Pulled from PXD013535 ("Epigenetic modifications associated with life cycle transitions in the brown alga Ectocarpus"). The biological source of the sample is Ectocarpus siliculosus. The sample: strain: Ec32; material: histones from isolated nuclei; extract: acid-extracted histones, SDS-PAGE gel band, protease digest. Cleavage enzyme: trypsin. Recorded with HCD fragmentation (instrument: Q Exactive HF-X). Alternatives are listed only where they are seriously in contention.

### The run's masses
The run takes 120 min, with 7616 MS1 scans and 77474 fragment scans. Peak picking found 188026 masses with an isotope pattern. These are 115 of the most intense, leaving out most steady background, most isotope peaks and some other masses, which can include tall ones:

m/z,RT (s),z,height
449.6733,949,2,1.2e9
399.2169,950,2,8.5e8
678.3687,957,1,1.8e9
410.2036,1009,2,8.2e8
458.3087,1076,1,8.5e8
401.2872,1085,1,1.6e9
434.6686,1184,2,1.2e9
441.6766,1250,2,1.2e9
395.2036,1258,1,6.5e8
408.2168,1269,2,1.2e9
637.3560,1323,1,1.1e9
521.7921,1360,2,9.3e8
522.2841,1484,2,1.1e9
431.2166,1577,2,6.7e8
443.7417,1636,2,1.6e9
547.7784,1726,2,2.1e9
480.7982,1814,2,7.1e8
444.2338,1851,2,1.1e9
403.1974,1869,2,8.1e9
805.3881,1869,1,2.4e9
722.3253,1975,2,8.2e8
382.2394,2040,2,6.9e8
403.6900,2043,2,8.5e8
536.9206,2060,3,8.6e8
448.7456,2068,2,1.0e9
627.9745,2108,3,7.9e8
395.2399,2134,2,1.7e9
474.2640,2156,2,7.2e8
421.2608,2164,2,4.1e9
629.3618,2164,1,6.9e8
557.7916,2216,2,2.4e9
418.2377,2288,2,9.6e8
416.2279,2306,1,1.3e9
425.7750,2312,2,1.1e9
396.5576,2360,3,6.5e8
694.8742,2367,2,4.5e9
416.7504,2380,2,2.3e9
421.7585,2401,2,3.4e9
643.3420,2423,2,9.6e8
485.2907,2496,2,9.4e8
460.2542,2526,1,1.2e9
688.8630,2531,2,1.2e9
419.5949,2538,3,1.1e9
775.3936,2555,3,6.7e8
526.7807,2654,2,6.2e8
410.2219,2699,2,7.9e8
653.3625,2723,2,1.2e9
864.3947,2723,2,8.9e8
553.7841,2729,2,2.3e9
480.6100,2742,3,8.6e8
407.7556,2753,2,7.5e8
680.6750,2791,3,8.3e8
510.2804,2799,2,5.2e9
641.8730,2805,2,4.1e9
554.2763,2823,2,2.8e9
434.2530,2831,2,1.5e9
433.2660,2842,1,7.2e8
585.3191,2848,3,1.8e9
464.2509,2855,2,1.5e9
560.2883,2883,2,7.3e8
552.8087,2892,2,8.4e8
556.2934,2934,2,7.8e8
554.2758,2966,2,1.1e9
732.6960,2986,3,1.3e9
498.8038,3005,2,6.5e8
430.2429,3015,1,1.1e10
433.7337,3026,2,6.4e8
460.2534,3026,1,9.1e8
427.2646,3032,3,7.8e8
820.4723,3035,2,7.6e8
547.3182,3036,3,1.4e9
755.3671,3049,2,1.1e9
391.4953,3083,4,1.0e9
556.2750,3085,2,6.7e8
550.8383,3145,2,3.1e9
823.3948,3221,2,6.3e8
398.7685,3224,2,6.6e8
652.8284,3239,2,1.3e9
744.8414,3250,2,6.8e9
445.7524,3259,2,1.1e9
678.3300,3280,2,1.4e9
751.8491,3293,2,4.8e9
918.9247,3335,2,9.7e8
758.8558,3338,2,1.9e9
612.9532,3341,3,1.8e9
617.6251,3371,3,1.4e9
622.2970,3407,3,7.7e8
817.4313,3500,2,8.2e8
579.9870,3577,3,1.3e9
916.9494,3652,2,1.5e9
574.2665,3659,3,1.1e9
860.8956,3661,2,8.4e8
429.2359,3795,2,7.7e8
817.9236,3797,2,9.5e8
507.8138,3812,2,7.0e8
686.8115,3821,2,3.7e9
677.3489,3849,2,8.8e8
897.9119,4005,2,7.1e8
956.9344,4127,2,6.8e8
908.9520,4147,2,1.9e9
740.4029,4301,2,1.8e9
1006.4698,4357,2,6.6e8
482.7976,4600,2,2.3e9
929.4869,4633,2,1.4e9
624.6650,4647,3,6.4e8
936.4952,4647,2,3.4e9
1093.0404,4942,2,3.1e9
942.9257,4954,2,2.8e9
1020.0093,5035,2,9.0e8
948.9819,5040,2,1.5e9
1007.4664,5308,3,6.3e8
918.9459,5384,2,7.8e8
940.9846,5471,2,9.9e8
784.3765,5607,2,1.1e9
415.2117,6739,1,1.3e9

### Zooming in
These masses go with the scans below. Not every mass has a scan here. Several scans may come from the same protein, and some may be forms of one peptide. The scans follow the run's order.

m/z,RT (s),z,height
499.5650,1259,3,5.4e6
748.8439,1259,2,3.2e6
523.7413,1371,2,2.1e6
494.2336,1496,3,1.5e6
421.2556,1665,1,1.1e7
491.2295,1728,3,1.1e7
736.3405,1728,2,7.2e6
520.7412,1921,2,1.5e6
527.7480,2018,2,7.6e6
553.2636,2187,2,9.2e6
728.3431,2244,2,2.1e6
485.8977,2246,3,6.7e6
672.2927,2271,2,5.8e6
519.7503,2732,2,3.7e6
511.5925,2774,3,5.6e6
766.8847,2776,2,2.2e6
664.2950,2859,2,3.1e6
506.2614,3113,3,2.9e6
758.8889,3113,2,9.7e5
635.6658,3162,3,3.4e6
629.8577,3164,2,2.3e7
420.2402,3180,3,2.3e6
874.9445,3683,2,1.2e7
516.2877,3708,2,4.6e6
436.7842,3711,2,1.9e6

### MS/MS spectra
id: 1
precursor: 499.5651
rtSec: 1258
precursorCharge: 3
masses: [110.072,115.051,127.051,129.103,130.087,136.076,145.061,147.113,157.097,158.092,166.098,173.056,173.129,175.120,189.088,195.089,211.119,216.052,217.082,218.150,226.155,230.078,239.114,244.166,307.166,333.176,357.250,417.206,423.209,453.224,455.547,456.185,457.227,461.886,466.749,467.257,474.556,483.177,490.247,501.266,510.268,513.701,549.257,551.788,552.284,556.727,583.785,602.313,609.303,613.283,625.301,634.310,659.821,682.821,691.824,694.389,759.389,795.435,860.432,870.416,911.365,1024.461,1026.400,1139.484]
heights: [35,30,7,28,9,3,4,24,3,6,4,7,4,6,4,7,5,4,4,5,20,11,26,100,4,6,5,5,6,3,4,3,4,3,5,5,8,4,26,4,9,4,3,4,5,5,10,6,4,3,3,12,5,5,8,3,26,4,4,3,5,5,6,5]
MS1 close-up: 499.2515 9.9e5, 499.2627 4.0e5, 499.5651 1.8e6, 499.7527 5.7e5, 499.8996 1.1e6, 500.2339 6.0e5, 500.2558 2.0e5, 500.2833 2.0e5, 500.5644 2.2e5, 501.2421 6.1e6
Call: GGDTM(ox)SHTEAHIPK - 99%
From: Uncharacterized protein (Esi_0067_0079, D7G5T2)
Fragment matches:
mz,ion
147.113,y1
244.166,y2
357.250,y3
694.389,y6
795.435,y7
466.749,y8 2+
510.268,y9 2+
583.785,y10 2+
634.310,y11 2+
423.209,y11 3+
691.824,y12 2+
115.051,b2
230.078,b3
129.103,y1-H2O
130.087,y1-NH3
226.155,y2-H2O
501.266,y9-H2O 2+
551.788,y10-CH4SO 2+
602.313,y11-CH4SO 2+
625.301,y11-H2O 2+
659.821,y12-CH4SO 2+
682.821,y12-H2O 2+
145.061,GD-CO internal
173.056,GD internal
189.088,DT-CO internal
211.119,HT-CO internal
217.082,DT internal
239.114,HT internal
110.072,immonium H

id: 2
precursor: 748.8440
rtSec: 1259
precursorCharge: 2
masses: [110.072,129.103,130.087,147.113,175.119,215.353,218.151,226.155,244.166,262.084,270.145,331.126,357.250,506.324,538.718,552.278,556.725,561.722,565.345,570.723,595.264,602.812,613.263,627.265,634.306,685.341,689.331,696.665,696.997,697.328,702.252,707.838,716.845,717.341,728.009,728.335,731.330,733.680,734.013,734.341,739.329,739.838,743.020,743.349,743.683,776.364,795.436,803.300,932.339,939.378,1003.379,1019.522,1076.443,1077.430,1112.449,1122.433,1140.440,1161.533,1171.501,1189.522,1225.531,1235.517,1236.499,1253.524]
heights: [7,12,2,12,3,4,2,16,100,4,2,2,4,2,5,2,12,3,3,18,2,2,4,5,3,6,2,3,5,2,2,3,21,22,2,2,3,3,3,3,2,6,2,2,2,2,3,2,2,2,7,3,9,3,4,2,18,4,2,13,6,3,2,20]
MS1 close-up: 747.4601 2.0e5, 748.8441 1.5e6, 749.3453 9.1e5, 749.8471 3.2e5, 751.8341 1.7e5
Same neutral mass as scan 1, in a different charge state and at about the same time. Recurring here: that scan's y1, y2, y3, y7 and y11 2+.
Call: GGDTM(ox)SHTEAHIPK - 99%
From: Uncharacterized protein (Esi_0067_0079, D7G5T2)
Fragment matches:
mz,ion
147.113,y1
244.166,y2
357.250,y3
565.345,y5
795.436,y7
1019.522,y9
634.306,y11 2+
331.126,b4
702.252,b7
803.300,b8
932.339,b9
1003.379,b10
1140.440,b11
570.723,b11 2+
1253.524,b12
627.265,b12 2+
129.103,y1-H2O
130.087,y1-NH3
226.155,y2-H2O
939.378,b10-CH4SO
1076.443,b11-CH4SO
1122.433,b11-H2O
561.722,b11-H2O 2+
1189.522,b12-CH4SO
1235.517,b12-H2O
1112.449,a11
1225.531,a12
716.845,prec-CH4SO 2+
739.838,prec-H2O 2+
110.072,immonium H
717.341,prec-CH4SO 2+ M+1

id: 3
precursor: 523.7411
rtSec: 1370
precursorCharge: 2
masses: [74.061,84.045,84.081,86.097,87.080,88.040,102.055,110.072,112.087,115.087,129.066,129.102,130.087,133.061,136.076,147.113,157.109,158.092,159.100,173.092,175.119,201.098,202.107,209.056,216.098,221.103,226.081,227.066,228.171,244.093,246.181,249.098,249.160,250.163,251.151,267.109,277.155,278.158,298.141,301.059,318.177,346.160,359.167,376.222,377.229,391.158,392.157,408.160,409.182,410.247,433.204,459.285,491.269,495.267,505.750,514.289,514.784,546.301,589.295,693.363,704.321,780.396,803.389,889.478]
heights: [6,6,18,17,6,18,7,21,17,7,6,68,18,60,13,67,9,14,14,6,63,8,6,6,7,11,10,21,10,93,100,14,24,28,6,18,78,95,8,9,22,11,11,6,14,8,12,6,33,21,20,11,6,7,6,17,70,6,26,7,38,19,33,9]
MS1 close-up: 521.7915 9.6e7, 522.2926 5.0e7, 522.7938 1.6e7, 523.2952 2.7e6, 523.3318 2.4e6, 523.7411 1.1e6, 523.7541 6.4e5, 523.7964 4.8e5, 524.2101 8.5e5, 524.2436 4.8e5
Call: DQVDGVDGNK - 99%
From: Triosephosphate isomerase (TPI, D7FSR6)
Fragment matches:
mz,ion
147.113,y1
318.177,y3
433.204,y4
589.295,y6
704.321,y7
803.389,y8
244.093,b2
129.102,y1-H2O
130.087,y1-NH3
226.081,b2-H2O
227.066,b2-NH3
88.040,a1
216.098,a2
84.045,immonium Q-NH3
84.081,immonium K-NH3

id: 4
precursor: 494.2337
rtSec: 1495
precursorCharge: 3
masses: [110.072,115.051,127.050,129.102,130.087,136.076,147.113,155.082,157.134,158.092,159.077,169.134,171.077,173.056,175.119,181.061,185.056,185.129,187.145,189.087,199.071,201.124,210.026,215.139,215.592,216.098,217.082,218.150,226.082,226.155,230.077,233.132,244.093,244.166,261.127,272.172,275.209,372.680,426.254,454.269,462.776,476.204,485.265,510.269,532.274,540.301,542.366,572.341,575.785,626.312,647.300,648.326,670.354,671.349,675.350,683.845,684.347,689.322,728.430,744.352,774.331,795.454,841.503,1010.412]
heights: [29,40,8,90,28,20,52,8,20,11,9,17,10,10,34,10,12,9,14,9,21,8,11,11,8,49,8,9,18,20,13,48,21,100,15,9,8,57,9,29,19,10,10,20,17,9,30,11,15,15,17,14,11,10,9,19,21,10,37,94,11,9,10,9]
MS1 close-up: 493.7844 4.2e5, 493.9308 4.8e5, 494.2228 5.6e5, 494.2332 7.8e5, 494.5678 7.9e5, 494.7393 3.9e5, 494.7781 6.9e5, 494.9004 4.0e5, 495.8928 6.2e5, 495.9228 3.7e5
Relative to scan 2, the neutral mass is about 15.99 Da lighter. The peaks in common include that scan's y1 and y2. Shifted by that mass, divided by the ion's charge: scan 2's y11 2+ to 626.312.
Call: GGDTMSHTEAHIPK - 90%
From: Uncharacterized protein (Esi_0067_0079, D7G5T2)
Fragment matches:
mz,ion
147.113,y1
244.166,y2
510.269,y9 2+
575.785,y10 2+
626.312,y11 2+
115.051,b2
230.077,b3
129.102,y1-H2O
130.087,y1-NH3
226.155,y2-H2O
110.072,immonium H

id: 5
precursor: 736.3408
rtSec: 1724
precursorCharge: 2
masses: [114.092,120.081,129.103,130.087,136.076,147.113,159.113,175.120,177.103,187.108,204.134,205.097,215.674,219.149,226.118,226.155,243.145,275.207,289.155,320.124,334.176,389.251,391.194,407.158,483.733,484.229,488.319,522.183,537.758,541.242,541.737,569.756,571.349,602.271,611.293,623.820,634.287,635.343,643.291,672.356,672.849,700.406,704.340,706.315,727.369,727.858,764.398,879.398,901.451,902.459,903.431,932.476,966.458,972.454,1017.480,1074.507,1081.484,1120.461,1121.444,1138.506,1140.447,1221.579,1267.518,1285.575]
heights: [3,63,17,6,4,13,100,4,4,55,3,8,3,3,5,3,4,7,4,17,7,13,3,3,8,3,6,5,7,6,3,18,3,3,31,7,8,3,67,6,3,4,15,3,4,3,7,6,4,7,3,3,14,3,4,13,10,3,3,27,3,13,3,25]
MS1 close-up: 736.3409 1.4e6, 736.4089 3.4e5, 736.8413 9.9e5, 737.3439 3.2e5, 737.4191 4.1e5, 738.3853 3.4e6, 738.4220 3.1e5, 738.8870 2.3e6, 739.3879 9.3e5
Call: SVFGDSDEM(ox)VNKK - 99%
From: Triosephosphate isomerase (TPI, D7FSR6)
Fragment matches:
mz,ion
147.113,y1
275.207,y2
389.251,y3
488.319,y4
764.398,y6
966.458,y8
483.733,y8 2+
1081.484,y9
541.242,y9 2+
1138.506,y10
569.756,y10 2+
1285.575,y11
643.291,y11 2+
187.108,b2
334.176,b3
391.194,b4
129.103,y1-H2O
130.087,y1-NH3
902.459,y8-CH4SO
1017.480,y9-CH4SO
1074.507,y10-CH4SO
537.758,y10-CH4SO 2+
1221.579,y11-CH4SO
611.293,y11-CH4SO 2+
634.287,y11-H2O 2+
159.113,a2
704.340,prec-CH4SO 2+
177.103,FG-CO internal
205.097,FG internal
243.145,NK internal
320.124,FGD internal
407.158,FGDS internal
120.081,immonium F

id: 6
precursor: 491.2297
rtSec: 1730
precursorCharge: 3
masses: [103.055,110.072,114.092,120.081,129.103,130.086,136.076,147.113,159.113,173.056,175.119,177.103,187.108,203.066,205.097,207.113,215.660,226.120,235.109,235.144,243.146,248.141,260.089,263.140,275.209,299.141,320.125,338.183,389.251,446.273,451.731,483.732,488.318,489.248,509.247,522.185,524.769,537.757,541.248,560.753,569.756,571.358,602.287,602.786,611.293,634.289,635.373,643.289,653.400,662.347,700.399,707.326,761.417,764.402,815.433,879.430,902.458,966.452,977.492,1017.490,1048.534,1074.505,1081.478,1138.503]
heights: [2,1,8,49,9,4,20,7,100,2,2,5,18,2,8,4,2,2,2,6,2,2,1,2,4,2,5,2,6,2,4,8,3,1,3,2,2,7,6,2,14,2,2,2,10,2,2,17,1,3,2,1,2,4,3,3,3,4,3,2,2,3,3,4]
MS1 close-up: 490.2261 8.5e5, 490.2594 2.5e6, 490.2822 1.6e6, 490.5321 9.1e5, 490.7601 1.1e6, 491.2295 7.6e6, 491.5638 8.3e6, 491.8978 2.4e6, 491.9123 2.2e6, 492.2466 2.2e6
The same neutral mass as scan 5, at another charge and at about the same time. Recurring here: that scan's y6, y8, y8 2+, y9, y9 2+, y10, y10 2+ and y11 2+.
Call: SVFGDSDEM(ox)VNKK - 99%
From: Triosephosphate isomerase (TPI, D7FSR6)
Fragment matches:
mz,ion
147.113,y1
275.209,y2
389.251,y3
488.318,y4
764.402,y6
879.430,y7
966.452,y8
483.732,y8 2+
1081.478,y9
541.248,y9 2+
1138.503,y10
569.756,y10 2+
643.289,y11 2+
187.108,b2
129.103,y1-H2O
130.086,y1-NH3
571.358,y5-CH4SO
700.399,y6-CH4SO
902.458,y8-CH4SO
451.731,y8-CH4SO 2+
1017.490,y9-CH4SO
509.247,y9-CH4SO 2+
1074.505,y10-CH4SO
537.757,y10-CH4SO 2+
560.753,y10-H2O 2+
611.293,y11-CH4SO 2+
634.289,y11-H2O 2+
159.113,a2
173.056,GD internal
177.103,FG-CO internal
203.066,DS internal
205.097,FG internal
243.146,NK internal
260.089,GDS internal
320.125,FGD internal
489.248,M(ox)VNK internal
120.081,immonium F
Probable second peptide in the scan: VYYASEVTDGNKK [z=3] - b2 263.140, y4 446.273, y6 662.347, y7 761.417, y9 977.492, y10 1048.534

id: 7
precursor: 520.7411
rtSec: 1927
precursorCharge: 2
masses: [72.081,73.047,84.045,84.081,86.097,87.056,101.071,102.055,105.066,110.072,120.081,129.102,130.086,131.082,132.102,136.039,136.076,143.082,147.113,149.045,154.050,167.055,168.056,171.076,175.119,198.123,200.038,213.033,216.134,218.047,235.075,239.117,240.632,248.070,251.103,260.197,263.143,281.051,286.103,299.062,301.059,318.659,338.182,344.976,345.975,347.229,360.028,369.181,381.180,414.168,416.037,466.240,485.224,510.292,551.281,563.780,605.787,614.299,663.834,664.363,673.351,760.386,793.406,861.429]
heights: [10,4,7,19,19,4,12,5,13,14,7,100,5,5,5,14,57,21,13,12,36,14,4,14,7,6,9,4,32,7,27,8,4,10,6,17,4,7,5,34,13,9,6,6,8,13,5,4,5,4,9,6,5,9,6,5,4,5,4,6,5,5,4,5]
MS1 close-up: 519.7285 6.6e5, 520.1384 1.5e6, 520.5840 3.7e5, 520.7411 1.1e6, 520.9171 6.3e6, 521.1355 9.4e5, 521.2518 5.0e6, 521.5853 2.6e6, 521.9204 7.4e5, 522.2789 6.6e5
Call: SC(cam)ELGISM(ox)K - 90%
From: Uncharacterized protein (Esi_0067_0079, D7G5T2)
Fragment matches:
mz,ion
147.113,y1
381.180,y3
551.281,y5
664.363,y6
793.406,y7
248.070,b2
129.102,y1-H2O
130.086,y1-NH3
84.045,immonium E-H2O
84.081,immonium K-NH3
86.097,immonium L/I
102.055,immonium E
Probable second peptide in the scan: SM(ox)VTHQTSYYSKL [z=3] - y1 132.102, b2 235.075, y2 260.197, y3 347.229, y4 510.292, y5 673.351, y6 760.386, y7 861.429

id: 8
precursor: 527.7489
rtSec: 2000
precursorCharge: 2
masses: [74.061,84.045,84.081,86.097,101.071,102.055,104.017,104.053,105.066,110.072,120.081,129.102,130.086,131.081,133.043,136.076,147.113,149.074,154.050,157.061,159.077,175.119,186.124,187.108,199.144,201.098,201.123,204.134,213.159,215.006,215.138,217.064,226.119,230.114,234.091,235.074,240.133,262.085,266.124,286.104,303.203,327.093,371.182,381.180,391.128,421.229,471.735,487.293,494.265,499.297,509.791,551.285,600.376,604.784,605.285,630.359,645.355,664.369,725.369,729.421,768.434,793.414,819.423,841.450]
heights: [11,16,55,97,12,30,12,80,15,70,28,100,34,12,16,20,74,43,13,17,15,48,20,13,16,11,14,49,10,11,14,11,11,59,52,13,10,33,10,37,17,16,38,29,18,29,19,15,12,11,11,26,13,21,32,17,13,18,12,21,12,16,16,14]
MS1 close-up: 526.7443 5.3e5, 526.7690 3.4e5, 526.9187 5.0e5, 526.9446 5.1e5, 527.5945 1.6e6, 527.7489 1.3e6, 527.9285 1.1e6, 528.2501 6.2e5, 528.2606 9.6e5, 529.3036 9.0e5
Relative to scan 7, this peptide measures about 14.02 Da heavier. The peaks in common include that scan's y1, y3, y5, y6 and y7. Shifted by that mass: that scan's b2 to 262.085.
Call: SC(pam)ELGISM(ox)K - 70%
From: Uncharacterized protein (Esi_0067_0079, D7G5T2), if the peptide is right
Fragment matches:
mz,ion
147.113,y1
381.180,y3
494.265,y4
551.285,y5
664.369,y6
793.414,y7
262.085,b2
391.128,b3
129.102,y1-H2O
130.086,y1-NH3
600.376,y6-CH4SO
234.091,a2
84.045,immonium E-H2O
84.081,immonium K-NH3
86.097,immonium L/I
102.055,immonium E
104.053,immonium M

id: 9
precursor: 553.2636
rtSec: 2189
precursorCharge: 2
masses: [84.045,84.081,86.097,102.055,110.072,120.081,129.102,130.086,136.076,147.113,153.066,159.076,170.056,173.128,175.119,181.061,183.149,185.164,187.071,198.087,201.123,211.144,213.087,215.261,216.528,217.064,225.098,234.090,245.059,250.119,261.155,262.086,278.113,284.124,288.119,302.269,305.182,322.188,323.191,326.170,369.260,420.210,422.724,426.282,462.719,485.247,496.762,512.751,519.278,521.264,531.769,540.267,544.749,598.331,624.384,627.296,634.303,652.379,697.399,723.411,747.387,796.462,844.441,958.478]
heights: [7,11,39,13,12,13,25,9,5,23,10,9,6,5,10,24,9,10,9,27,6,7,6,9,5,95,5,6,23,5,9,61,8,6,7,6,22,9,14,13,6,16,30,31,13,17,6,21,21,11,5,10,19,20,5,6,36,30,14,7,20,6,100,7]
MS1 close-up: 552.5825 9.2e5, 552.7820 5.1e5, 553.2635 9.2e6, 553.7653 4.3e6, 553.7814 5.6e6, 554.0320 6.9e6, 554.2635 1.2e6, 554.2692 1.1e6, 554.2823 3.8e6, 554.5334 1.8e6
Call: M(ox)NPLDVDSAK - 99%
From: Triosephosphate isomerase (TPI, D7FSR6)
Fragment matches:
mz,ion
147.113,y1
305.182,y3
420.210,y4
519.278,y5
634.303,y6
747.387,y7
844.441,y8
422.724,y8 2+
958.478,y9
262.086,b2
129.102,y1-H2O
130.086,y1-NH3
201.123,y2-NH3
198.087,b2-CH4SO
245.059,b2-NH3
234.090,a2
521.264,prec-CH4SO 2+
544.749,prec-NH3 2+
159.076,SA internal
183.149,PL-CO internal
211.144,PL internal
326.170,PLD internal
540.267,PLDVD internal
627.296,PLDVDS internal
84.081,immonium K-NH3
86.097,immonium L/I

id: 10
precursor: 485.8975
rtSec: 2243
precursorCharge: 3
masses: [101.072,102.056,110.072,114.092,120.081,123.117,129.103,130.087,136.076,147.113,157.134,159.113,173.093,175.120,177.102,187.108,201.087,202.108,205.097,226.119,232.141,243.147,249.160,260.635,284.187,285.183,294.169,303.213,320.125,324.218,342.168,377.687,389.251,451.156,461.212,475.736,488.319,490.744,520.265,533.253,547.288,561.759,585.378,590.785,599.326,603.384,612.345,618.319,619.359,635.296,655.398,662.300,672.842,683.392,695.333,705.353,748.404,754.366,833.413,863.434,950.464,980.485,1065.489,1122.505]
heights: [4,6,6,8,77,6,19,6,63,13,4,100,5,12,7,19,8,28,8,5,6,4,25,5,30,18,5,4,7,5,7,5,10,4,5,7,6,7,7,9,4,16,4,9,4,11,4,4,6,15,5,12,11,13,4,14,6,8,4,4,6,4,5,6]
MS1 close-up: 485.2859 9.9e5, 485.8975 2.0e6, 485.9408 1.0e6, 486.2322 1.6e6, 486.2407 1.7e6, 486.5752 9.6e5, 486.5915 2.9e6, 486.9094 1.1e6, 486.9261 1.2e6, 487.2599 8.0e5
Against scan 5, the neutral mass is about 16.00 Da lighter. Shared peaks include that scan's b2, y1, y3 and y4. Moved by the same mass, divided by the ion's charge: scan 5's y6 to 748.404, y8 to 950.464, y8 2+ to 475.736, y9 to 1065.489, y9 2+ to 533.253.
Call: SVFGDSDEMVNKK - 99%
From: Triosephosphate isomerase (TPI, D7FSR6)
Fragment matches:
mz,ion
147.113,y1
389.251,y3
488.319,y4
619.359,y5
748.404,y6
863.434,y7
950.464,y8
475.736,y8 2+
1065.489,y9
533.253,y9 2+
1122.505,y10
561.759,y10 2+
635.296,y11 2+
187.108,b2
129.103,y1-H2O
130.087,y1-NH3
159.113,a2
177.102,FG-CO internal
205.097,FG internal
243.147,NK internal
320.125,FGD internal
102.056,immonium E
120.081,immonium F
Probable second peptide in the scan: YLAEFQSAEDRK [z=3] - y2 303.213, y4 547.288, y5 618.319, y6 705.353, y7 833.413, y8 980.485

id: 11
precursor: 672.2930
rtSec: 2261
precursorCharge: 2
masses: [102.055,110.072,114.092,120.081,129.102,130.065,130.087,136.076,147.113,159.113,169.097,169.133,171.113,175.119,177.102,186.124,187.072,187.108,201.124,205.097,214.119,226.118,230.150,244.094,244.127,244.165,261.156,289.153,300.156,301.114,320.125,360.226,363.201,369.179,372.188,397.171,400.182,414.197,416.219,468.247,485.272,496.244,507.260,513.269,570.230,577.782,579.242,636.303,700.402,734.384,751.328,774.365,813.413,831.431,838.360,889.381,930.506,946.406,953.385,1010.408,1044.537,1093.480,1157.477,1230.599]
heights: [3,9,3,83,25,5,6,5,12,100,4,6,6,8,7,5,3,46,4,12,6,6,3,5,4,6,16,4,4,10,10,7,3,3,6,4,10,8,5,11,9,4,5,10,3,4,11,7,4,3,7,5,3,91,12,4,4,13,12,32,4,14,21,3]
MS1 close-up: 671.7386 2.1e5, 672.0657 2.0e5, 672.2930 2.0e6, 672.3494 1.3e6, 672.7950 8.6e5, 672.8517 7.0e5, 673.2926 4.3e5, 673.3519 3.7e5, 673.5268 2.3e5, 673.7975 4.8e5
Relative to scan 5, this peptide measures about 128.10 Da lighter. Recurring here: that scan's b2 and y1. Moved by the same mass: that scan's y3 to 261.156 (y2 here), y4 to 360.226 (y3 here), y6 to 636.303 (y5 here), y8 to 838.360 (y7 here), y9 to 953.385 (y8 here).
Call: SVFGDSDEM(ox)VNK - 99%
From: Triosephosphate isomerase (TPI, D7FSR6)
Fragment matches:
mz,ion
147.113,y1
261.156,y2
360.226,y3
507.260,y4
636.303,y5
751.328,y6
838.360,y7
953.385,y8
1010.408,y9
1157.477,y10
579.242,y10 2+
187.108,b2
129.102,y1-H2O
130.087,y1-NH3
244.127,y2-NH3
774.365,y7-CH4SO
946.406,y9-CH4SO
1093.480,y10-CH4SO
169.097,b2-H2O
159.113,a2
177.102,FG-CO internal
186.124,VN-CO internal
205.097,FG internal
214.119,VN internal
320.125,FGD internal
102.055,immonium E
120.081,immonium F
Probable second peptide in the scan: IGENVPTNGVTSR [z=2] - b2 171.113, y1 175.119, b3 300.156, y3 363.201, b4 414.197, b5 513.269, y7 734.384, y8 831.431, y9 930.506, y10 1044.537, y12 1230.599

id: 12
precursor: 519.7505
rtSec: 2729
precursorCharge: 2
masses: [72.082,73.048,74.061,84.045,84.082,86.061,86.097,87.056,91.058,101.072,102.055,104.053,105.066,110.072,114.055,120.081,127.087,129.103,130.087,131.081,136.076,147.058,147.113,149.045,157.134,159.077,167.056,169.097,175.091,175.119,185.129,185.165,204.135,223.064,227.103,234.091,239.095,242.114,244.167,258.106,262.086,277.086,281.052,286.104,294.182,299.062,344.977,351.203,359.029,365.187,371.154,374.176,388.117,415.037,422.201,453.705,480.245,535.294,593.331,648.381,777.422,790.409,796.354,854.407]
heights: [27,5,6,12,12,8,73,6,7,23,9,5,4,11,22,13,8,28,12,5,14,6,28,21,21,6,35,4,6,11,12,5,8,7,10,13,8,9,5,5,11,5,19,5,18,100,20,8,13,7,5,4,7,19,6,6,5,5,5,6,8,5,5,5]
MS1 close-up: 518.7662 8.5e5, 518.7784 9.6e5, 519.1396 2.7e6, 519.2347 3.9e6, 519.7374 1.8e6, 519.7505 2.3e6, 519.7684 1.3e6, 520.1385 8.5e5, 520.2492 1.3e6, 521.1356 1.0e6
Call: SC(pam)ELGISMK - 70%
From: Uncharacterized protein (Esi_0067_0079, D7G5T2), if the peptide is right
Fragment matches:
mz,ion
147.113,y1
365.187,y3
535.294,y5
648.381,y6
777.422,y7
262.086,b2
129.103,y1-H2O
130.087,y1-NH3
234.091,a2
84.045,immonium E-H2O
84.082,immonium K-NH3
86.097,immonium L/I
102.055,immonium E
104.053,immonium M

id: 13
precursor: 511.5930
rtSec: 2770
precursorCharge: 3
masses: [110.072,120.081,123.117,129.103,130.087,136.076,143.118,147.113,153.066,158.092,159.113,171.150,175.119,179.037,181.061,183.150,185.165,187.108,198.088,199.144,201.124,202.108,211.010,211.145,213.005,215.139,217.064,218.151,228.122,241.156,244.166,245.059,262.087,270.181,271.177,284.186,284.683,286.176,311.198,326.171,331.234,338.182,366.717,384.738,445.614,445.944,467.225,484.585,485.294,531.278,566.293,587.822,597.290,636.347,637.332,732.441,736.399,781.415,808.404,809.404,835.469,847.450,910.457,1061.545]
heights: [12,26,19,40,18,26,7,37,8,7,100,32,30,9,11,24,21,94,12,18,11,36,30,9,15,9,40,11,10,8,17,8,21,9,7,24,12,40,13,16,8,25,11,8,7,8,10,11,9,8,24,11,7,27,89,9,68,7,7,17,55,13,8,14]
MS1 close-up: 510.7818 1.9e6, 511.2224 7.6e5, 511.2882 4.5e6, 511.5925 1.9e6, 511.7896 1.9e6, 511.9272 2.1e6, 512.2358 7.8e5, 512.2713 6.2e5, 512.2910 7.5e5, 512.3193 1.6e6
Relative to scan 9, the neutral mass is about 427.24 Da heavier. Recurring here: scan 9's b2 and y1. Moved by the same mass, divided by the ion's charge: that scan's y4 to 847.450 (y8 here), y6 to 1061.545 (y10 here), y8 2+ to 636.347 (y12 2+ here).
Call: M(ox)NPLDVDSAKDLAK - 90%
From: Triosephosphate isomerase (TPI, D7FSR6)
Fragment matches:
mz,ion
147.113,y1
218.151,y2
331.234,y3
366.717,y7 2+
847.450,y8
1061.545,y10
531.278,y10 2+
587.822,y11 2+
636.347,y12 2+
262.087,b2
129.103,y1-H2O
130.087,y1-NH3
201.124,y2-NH3
198.088,b2-CH4SO
245.059,b2-NH3
Probable second peptide in the scan: SVVVAVEYR [z=2] - y1 175.119, b2 187.108, b3 286.176, y2 338.182, y3 467.225, y4 566.293, y5 637.332, y6 736.399, y7 835.469

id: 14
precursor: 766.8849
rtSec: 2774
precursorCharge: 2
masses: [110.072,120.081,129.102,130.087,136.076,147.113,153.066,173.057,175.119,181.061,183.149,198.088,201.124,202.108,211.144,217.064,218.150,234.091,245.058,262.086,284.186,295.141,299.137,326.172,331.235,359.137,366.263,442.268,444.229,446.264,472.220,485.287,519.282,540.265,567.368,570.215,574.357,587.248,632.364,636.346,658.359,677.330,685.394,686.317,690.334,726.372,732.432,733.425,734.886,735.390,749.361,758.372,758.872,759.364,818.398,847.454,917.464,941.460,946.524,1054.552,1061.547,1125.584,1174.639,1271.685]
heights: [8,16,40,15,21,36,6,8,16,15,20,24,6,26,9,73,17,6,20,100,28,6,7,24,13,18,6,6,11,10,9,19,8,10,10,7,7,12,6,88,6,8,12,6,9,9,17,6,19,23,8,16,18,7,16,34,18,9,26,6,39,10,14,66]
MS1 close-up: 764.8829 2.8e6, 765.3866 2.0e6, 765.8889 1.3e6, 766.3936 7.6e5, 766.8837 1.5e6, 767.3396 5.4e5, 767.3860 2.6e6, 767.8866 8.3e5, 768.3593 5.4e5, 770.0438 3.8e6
Same neutral mass as scan 13, in a different charge state and at about the same time. Recurring here: scan 13's b2, y1, y2, y3, y8, y10 and y12 2+.
Call: M(ox)NPLDVDSAKDLAK - 99%
From: Triosephosphate isomerase (TPI, D7FSR6)
Fragment matches:
mz,ion
147.113,y1
218.150,y2
331.235,y3
446.264,y4
574.357,y5
732.432,y7
847.454,y8
946.524,y9
1061.547,y10
1174.639,y11
1271.685,y12
636.346,y12 2+
262.086,b2
359.137,b3
472.220,b4
587.248,b5
686.317,b6
129.102,y1-H2O
130.087,y1-NH3
201.124,y2-NH3
198.088,b2-CH4SO
245.058,b2-NH3
295.141,b3-CH4SO
234.091,a2
444.229,a4
734.886,prec-CH4SO 2+
758.372,prec-NH3 2+
183.149,PL-CO internal
211.144,PL internal
326.172,PLD internal
540.265,PLDVD internal
735.390,prec-CH4SO 2+ M+1
758.872,prec-NH3 2+ M+1

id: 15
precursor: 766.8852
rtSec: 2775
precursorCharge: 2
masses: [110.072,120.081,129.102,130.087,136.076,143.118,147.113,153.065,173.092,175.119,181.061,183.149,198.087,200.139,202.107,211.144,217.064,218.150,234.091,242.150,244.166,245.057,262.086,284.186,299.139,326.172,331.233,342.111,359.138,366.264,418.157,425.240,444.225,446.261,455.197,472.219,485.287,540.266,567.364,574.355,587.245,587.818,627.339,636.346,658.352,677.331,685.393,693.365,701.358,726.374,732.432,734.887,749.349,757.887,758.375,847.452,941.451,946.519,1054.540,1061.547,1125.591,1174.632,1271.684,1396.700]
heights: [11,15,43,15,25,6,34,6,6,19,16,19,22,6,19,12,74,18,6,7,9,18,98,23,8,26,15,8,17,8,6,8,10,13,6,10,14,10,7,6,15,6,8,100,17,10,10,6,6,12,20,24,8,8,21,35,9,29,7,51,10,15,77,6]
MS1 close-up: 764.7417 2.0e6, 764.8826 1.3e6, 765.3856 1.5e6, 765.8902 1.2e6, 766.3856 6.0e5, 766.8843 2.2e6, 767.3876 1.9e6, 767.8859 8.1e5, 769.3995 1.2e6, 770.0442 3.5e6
The same precursor as scan 14 and at about the same time. Recurring here: that scan's y5, y7, y8, y9, y10, y11, y12 and y12 2+.
Call: M(ox)NPLDVDSAKDLAK - 99%
From: Triosephosphate isomerase (TPI, D7FSR6)
Fragment matches:
mz,ion
147.113,y1
218.150,y2
331.233,y3
446.261,y4
574.355,y5
732.432,y7
847.452,y8
946.519,y9
1061.547,y10
1174.632,y11
587.818,y11 2+
1271.684,y12
636.346,y12 2+
693.365,y13 2+
262.086,b2
359.138,b3
472.219,b4
587.245,b5
129.102,y1-H2O
130.087,y1-NH3
200.139,y2-H2O
627.339,y12-H2O 2+
198.087,b2-CH4SO
245.057,b2-NH3
342.111,b3-NH3
455.197,b4-NH3
234.091,a2
444.225,a4
734.887,prec-CH4SO 2+
757.887,prec-H2O 2+
758.375,prec-NH3 2+
183.149,PL-CO internal
211.144,PL internal
326.172,PLD internal
425.240,PLDV internal
540.266,PLDVD internal

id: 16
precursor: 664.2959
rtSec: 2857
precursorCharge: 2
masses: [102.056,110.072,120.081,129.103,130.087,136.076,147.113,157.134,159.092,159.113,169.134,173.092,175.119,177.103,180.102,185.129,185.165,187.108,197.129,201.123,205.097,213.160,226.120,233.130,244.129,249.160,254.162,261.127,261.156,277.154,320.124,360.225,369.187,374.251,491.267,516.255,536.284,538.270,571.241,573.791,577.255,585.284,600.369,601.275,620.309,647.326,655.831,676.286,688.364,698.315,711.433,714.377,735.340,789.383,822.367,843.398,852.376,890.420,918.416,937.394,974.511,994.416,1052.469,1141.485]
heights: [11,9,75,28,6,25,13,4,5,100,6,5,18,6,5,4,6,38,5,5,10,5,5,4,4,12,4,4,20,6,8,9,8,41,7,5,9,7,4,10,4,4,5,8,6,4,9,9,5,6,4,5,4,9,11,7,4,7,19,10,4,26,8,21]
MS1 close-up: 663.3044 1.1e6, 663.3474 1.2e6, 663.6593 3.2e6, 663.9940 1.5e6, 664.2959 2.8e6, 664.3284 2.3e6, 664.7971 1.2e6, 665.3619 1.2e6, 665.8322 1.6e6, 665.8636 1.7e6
Compared with scan 11, the neutral mass is about 15.99 Da lighter. The peaks in common include scan 11's b2, y1, y2 and y3. Moved by the same mass: scan 11's y4 to 491.267, y5 to 620.309, y6 to 735.340, y7 to 822.367, y8 to 937.394.
Call: SVFGDSDEMVNK - 99%
From: Triosephosphate isomerase (TPI, D7FSR6)
Fragment matches:
mz,ion
147.113,y1
261.156,y2
360.225,y3
491.267,y4
620.309,y5
735.340,y6
822.367,y7
937.394,y8
994.416,y9
1141.485,y10
571.241,y10 2+
187.108,b2
129.103,y1-H2O
130.087,y1-NH3
244.129,y2-NH3
159.113,a2
177.103,FG-CO internal
205.097,FG internal
320.124,FGD internal
102.056,immonium E
120.081,immonium F

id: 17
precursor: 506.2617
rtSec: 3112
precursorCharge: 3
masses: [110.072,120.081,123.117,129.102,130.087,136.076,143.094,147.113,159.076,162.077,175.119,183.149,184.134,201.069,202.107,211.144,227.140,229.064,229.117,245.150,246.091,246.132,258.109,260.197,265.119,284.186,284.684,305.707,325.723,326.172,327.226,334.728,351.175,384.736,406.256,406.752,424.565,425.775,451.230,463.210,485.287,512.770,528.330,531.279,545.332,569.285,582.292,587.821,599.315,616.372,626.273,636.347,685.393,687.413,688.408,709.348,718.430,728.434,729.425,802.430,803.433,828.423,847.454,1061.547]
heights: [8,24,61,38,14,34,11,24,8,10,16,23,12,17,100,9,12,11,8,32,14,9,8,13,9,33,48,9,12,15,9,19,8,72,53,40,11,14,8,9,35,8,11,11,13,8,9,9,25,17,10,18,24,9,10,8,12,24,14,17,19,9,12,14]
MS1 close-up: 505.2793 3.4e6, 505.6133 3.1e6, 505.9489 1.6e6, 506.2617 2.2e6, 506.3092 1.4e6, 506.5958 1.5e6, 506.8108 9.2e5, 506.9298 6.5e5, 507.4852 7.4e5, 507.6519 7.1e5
Relative to scan 14, the neutral mass is about 15.99 Da lighter. Recurring here: that scan's y1, y8, y10 and y12 2+. Moved by the same mass: that scan's b2 to 246.091.
Call: MNPLDVDSAKDLAK - 90%
From: Triosephosphate isomerase (TPI, D7FSR6)
Fragment matches:
mz,ion
147.113,y1
847.454,y8
1061.547,y10
531.279,y10 2+
587.821,y11 2+
636.347,y12 2+
424.565,y12 3+
246.091,b2
129.102,y1-H2O
130.087,y1-NH3
229.064,b2-NH3
Probable second peptide in the scan: KNLNELDAAADVIK [z=3] - y2 260.197, y5 545.332, b5 599.315, y6 616.372, y8 802.430

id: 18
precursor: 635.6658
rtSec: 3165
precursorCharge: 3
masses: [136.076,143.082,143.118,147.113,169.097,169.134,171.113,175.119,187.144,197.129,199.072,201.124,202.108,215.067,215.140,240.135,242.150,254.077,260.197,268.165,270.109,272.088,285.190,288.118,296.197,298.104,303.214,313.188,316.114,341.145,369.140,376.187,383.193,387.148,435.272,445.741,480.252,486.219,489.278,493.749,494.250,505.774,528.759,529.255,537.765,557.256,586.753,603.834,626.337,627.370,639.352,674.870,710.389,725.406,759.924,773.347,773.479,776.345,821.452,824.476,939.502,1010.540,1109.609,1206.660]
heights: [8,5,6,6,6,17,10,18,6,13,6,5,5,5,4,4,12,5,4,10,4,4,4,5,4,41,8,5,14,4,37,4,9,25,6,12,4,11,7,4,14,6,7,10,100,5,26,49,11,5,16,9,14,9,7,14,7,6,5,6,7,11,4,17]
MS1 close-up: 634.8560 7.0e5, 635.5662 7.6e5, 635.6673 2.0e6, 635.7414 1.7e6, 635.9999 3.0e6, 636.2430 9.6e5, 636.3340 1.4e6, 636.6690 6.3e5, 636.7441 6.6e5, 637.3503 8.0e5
Call: (ac)-GDTAVAAAPVADVVHGEKR - 99%
From: Uncharacterized protein (Esi_0067_0079, D7G5T2)
Fragment matches:
mz,ion
175.119,y1
303.214,y2
489.278,y4
626.337,y5
725.406,y6
824.476,y7
939.502,y8
1010.540,y9
505.774,y9 2+
1109.609,y10
1206.660,y11
603.834,y11 2+
639.352,y12 2+
674.870,y13 2+
710.389,y14 2+
759.924,y15 2+
215.067,b2
316.114,b3
387.148,b4
486.219,b5
557.256,b6
298.104,b3-H2O
369.140,b4-H2O
288.118,a3
143.082,AA internal
143.118,AV-CO internal
169.097,AP internal
169.134,PV-CO internal
171.113,AV internal
197.129,PV internal
240.135,AAP internal
242.150,AVA internal
268.165,APV internal
313.188,AVAA internal
383.193,PVAD internal

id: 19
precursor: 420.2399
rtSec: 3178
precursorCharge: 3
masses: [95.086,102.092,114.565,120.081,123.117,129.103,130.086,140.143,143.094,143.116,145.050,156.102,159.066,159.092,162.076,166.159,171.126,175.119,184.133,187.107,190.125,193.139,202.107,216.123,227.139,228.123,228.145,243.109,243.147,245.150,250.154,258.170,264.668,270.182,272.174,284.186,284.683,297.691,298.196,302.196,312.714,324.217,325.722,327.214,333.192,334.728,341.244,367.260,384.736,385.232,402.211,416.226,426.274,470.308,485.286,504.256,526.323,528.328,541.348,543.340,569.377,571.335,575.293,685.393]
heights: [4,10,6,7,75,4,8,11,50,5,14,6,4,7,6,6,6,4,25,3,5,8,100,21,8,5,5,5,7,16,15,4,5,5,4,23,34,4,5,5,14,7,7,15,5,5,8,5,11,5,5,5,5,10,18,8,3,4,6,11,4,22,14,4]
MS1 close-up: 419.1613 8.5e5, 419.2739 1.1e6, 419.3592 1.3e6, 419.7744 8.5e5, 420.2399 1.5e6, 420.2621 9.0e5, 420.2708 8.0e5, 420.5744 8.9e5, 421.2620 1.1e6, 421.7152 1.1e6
Call: ARVPFIAGNWK - 90%
From: Triosephosphate isomerase (TPI, D7FSR6)
Fragment matches:
mz,ion
333.192,y2
504.256,y4
575.293,y5
228.145,b2
327.214,b3
571.335,b5
129.103,y1-H2O
130.086,y1-NH3
543.340,a5
120.081,immonium F
159.092,immonium W

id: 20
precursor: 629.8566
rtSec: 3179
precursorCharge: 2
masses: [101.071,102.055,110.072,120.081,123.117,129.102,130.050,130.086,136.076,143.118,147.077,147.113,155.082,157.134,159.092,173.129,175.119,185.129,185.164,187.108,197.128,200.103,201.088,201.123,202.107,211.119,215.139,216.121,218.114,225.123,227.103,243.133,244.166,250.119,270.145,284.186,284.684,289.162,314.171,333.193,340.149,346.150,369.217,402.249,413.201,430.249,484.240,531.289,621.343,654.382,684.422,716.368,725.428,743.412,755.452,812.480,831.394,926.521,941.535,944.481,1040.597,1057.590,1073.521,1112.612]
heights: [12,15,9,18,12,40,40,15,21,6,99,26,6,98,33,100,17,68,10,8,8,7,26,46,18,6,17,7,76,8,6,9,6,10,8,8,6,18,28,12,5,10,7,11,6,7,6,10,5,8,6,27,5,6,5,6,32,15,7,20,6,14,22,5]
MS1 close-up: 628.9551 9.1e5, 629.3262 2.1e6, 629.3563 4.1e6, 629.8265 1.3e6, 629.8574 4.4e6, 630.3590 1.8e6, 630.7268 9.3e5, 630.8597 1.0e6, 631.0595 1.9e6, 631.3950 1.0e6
Call: ARVPFIAGNWK - 85%
From: Triosephosphate isomerase (TPI, D7FSR6)
Fragment matches:
mz,ion
147.113,y1
333.193,y2
684.422,b6
755.452,b7
812.480,b8
926.521,b9
1112.612,b10
129.102,y1-H2O
130.086,y1-NH3
211.119,b2-NH3
621.343,prec-NH3 2+
120.081,immonium F
159.092,immonium W

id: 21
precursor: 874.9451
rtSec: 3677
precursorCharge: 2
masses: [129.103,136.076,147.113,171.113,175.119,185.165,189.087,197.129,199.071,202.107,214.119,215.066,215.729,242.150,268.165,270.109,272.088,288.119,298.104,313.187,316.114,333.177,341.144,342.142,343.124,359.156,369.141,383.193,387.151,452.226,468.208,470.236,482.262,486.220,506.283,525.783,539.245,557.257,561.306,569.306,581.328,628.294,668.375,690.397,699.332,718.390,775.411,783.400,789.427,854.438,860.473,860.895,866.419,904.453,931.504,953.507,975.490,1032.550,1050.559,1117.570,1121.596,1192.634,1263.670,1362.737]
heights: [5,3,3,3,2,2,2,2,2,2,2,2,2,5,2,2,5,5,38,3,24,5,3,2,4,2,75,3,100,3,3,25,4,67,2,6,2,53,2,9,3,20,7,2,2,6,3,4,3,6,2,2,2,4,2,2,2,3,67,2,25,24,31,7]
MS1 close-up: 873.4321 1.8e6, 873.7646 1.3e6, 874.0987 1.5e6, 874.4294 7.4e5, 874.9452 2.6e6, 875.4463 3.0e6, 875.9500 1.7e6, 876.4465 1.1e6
Relative to scan 18, this peptide measures about 156.10 Da lighter. The peaks in common include scan 18's b2, b3, b4, b5 and b6. Shifted by that mass: that scan's y2 to 147.113 (y1 here), y4 to 333.177 (y3 here), y5 to 470.236 (y4 here), y6 to 569.306 (y5 here), y7 to 668.375 (y6 here).
Call: (ac)-GDTAVAAAPVADVVHGEK - 99%
From: Uncharacterized protein (Esi_0067_0079, D7G5T2)
Fragment matches:
mz,ion
147.113,y1
333.177,y3
470.236,y4
569.306,y5
668.375,y6
783.400,y7
854.438,y8
953.507,y9
1050.559,y10
525.783,y10 2+
1121.596,y11
561.306,y11 2+
1192.634,y12
1263.670,y13
1362.737,y14
215.066,b2
316.114,b3
387.151,b4
486.220,b5
557.257,b6
628.294,b7
699.332,b8
129.103,y1-H2O
452.226,y4-H2O
1032.550,y10-H2O
298.104,b3-H2O
369.141,b4-H2O
468.208,b5-H2O
539.245,b6-H2O
288.119,a3
359.156,a4
171.113,AV internal
197.129,PV internal
214.119,AAA internal
242.150,AVA internal
268.165,APV internal
313.187,AVAA internal
383.193,PVAD internal
482.262,PVADV internal
581.328,PVADVV internal

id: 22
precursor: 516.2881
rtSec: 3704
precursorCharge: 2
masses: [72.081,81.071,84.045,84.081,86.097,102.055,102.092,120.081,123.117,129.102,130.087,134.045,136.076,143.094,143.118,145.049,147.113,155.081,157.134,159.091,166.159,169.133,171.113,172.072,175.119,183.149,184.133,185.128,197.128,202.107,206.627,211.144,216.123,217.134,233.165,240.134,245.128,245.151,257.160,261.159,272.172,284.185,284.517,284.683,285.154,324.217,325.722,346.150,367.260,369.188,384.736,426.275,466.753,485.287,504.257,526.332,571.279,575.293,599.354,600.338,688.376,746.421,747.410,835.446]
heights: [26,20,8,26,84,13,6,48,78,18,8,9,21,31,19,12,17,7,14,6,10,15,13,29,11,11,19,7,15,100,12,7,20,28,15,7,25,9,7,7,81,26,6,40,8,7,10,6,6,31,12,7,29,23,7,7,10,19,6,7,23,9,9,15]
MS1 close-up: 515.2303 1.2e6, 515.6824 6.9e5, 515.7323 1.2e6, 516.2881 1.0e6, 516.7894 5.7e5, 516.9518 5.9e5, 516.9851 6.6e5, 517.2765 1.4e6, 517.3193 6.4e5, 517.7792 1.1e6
Call: VPFIAGNWK - 99%
From: Triosephosphate isomerase (TPI, D7FSR6)
Fragment matches:
mz,ion
147.113,y1
504.257,y4
575.293,y5
688.376,y6
835.446,y7
466.753,y8 2+
197.128,b2
129.102,y1-H2O
130.087,y1-NH3
169.133,a2
72.081,immonium V
84.081,immonium K-NH3
86.097,immonium L/I
120.081,immonium F
159.091,immonium W

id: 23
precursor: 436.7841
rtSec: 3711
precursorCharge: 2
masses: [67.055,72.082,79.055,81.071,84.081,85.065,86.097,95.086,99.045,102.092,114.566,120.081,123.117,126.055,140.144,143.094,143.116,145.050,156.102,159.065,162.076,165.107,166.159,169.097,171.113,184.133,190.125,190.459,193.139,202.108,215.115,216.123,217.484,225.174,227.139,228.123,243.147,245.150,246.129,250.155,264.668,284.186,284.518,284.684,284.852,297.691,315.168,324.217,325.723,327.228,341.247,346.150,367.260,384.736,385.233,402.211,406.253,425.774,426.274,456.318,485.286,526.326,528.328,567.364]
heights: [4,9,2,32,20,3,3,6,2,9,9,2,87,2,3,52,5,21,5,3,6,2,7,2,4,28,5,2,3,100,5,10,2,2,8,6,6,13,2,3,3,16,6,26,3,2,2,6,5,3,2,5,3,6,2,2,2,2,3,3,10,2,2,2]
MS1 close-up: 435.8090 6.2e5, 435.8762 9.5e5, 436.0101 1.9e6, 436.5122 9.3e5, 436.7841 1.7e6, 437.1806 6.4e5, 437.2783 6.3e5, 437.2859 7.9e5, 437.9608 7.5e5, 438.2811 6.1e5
Call: VAVFPLVK - 85%
From: Glycyl-tRNA Synthetase (C-terminal region) (GLYRS, D7FHU1)
Fragment matches:
mz,ion
456.318,y4
171.113,b2
143.116,a2
72.082,immonium V
84.081,immonium K-NH3
86.097,immonium L/I
120.081,immonium F

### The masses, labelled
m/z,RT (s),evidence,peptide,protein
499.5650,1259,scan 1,GGDTM(ox)SHTEAHIPK,Uncharacterized protein (D7G5T2)
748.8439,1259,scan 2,GGDTM(ox)SHTEAHIPK,Uncharacterized protein (D7G5T2)
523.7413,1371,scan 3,DQVDGVDGNK,TPI
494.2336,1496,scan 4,GGDTMSHTEAHIPK,Uncharacterized protein (D7G5T2)
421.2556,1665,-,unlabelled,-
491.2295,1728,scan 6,SVFGDSDEM(ox)VNKK,TPI
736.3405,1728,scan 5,SVFGDSDEM(ox)VNKK,TPI
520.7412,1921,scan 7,SC(cam)ELGISM(ox)K,Uncharacterized protein (D7G5T2)
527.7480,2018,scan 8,SC(pam)ELGISM(ox)K (uncertain),"Uncharacterized protein (D7G5T2), if the peptide is right"
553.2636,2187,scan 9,M(ox)NPLDVDSAK,TPI
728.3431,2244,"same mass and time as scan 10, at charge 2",SVFGDSDEMVNKK,TPI
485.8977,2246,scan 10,SVFGDSDEMVNKK,TPI
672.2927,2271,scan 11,SVFGDSDEM(ox)VNK,TPI
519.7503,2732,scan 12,SC(pam)ELGISMK (uncertain),"Uncharacterized protein (D7G5T2), if the peptide is right"
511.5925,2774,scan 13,M(ox)NPLDVDSAKDLAK,TPI
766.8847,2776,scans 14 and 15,M(ox)NPLDVDSAKDLAK,TPI
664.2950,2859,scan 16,SVFGDSDEMVNK,TPI
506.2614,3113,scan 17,MNPLDVDSAKDLAK,TPI
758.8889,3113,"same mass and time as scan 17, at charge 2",MNPLDVDSAKDLAK,TPI
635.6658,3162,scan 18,(ac)-GDTAVAAAPVADVVHGEKR,Uncharacterized protein (D7G5T2)
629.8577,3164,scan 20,ARVPFIAGNWK,TPI
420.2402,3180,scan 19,ARVPFIAGNWK,TPI
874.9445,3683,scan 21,(ac)-GDTAVAAAPVADVVHGEK,Uncharacterized protein (D7G5T2)
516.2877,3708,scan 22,VPFIAGNWK,TPI
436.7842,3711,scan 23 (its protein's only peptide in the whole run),VAVFPLVK,GLYRS (rests on one peptide)

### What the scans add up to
- Scans 1, 2, 4, 7, 18 and 21: 4 peptides of Uncharacterized protein (Esi_0067_0079, D7G5T2). These scans cover residues 2-20, 113-121 and 142-155 of its 162 residues. Scans 8 and 12 may belong here too.
- Scans 3, 5, 6, 9, 10, 11, 13, 14, 15, 16, 17, 19, 20 and 22: 7 peptides of Triosephosphate isomerase (TPI, D7FSR6). These scans cover residues 47-71, 98-107 and 149-161 of its 255 residues.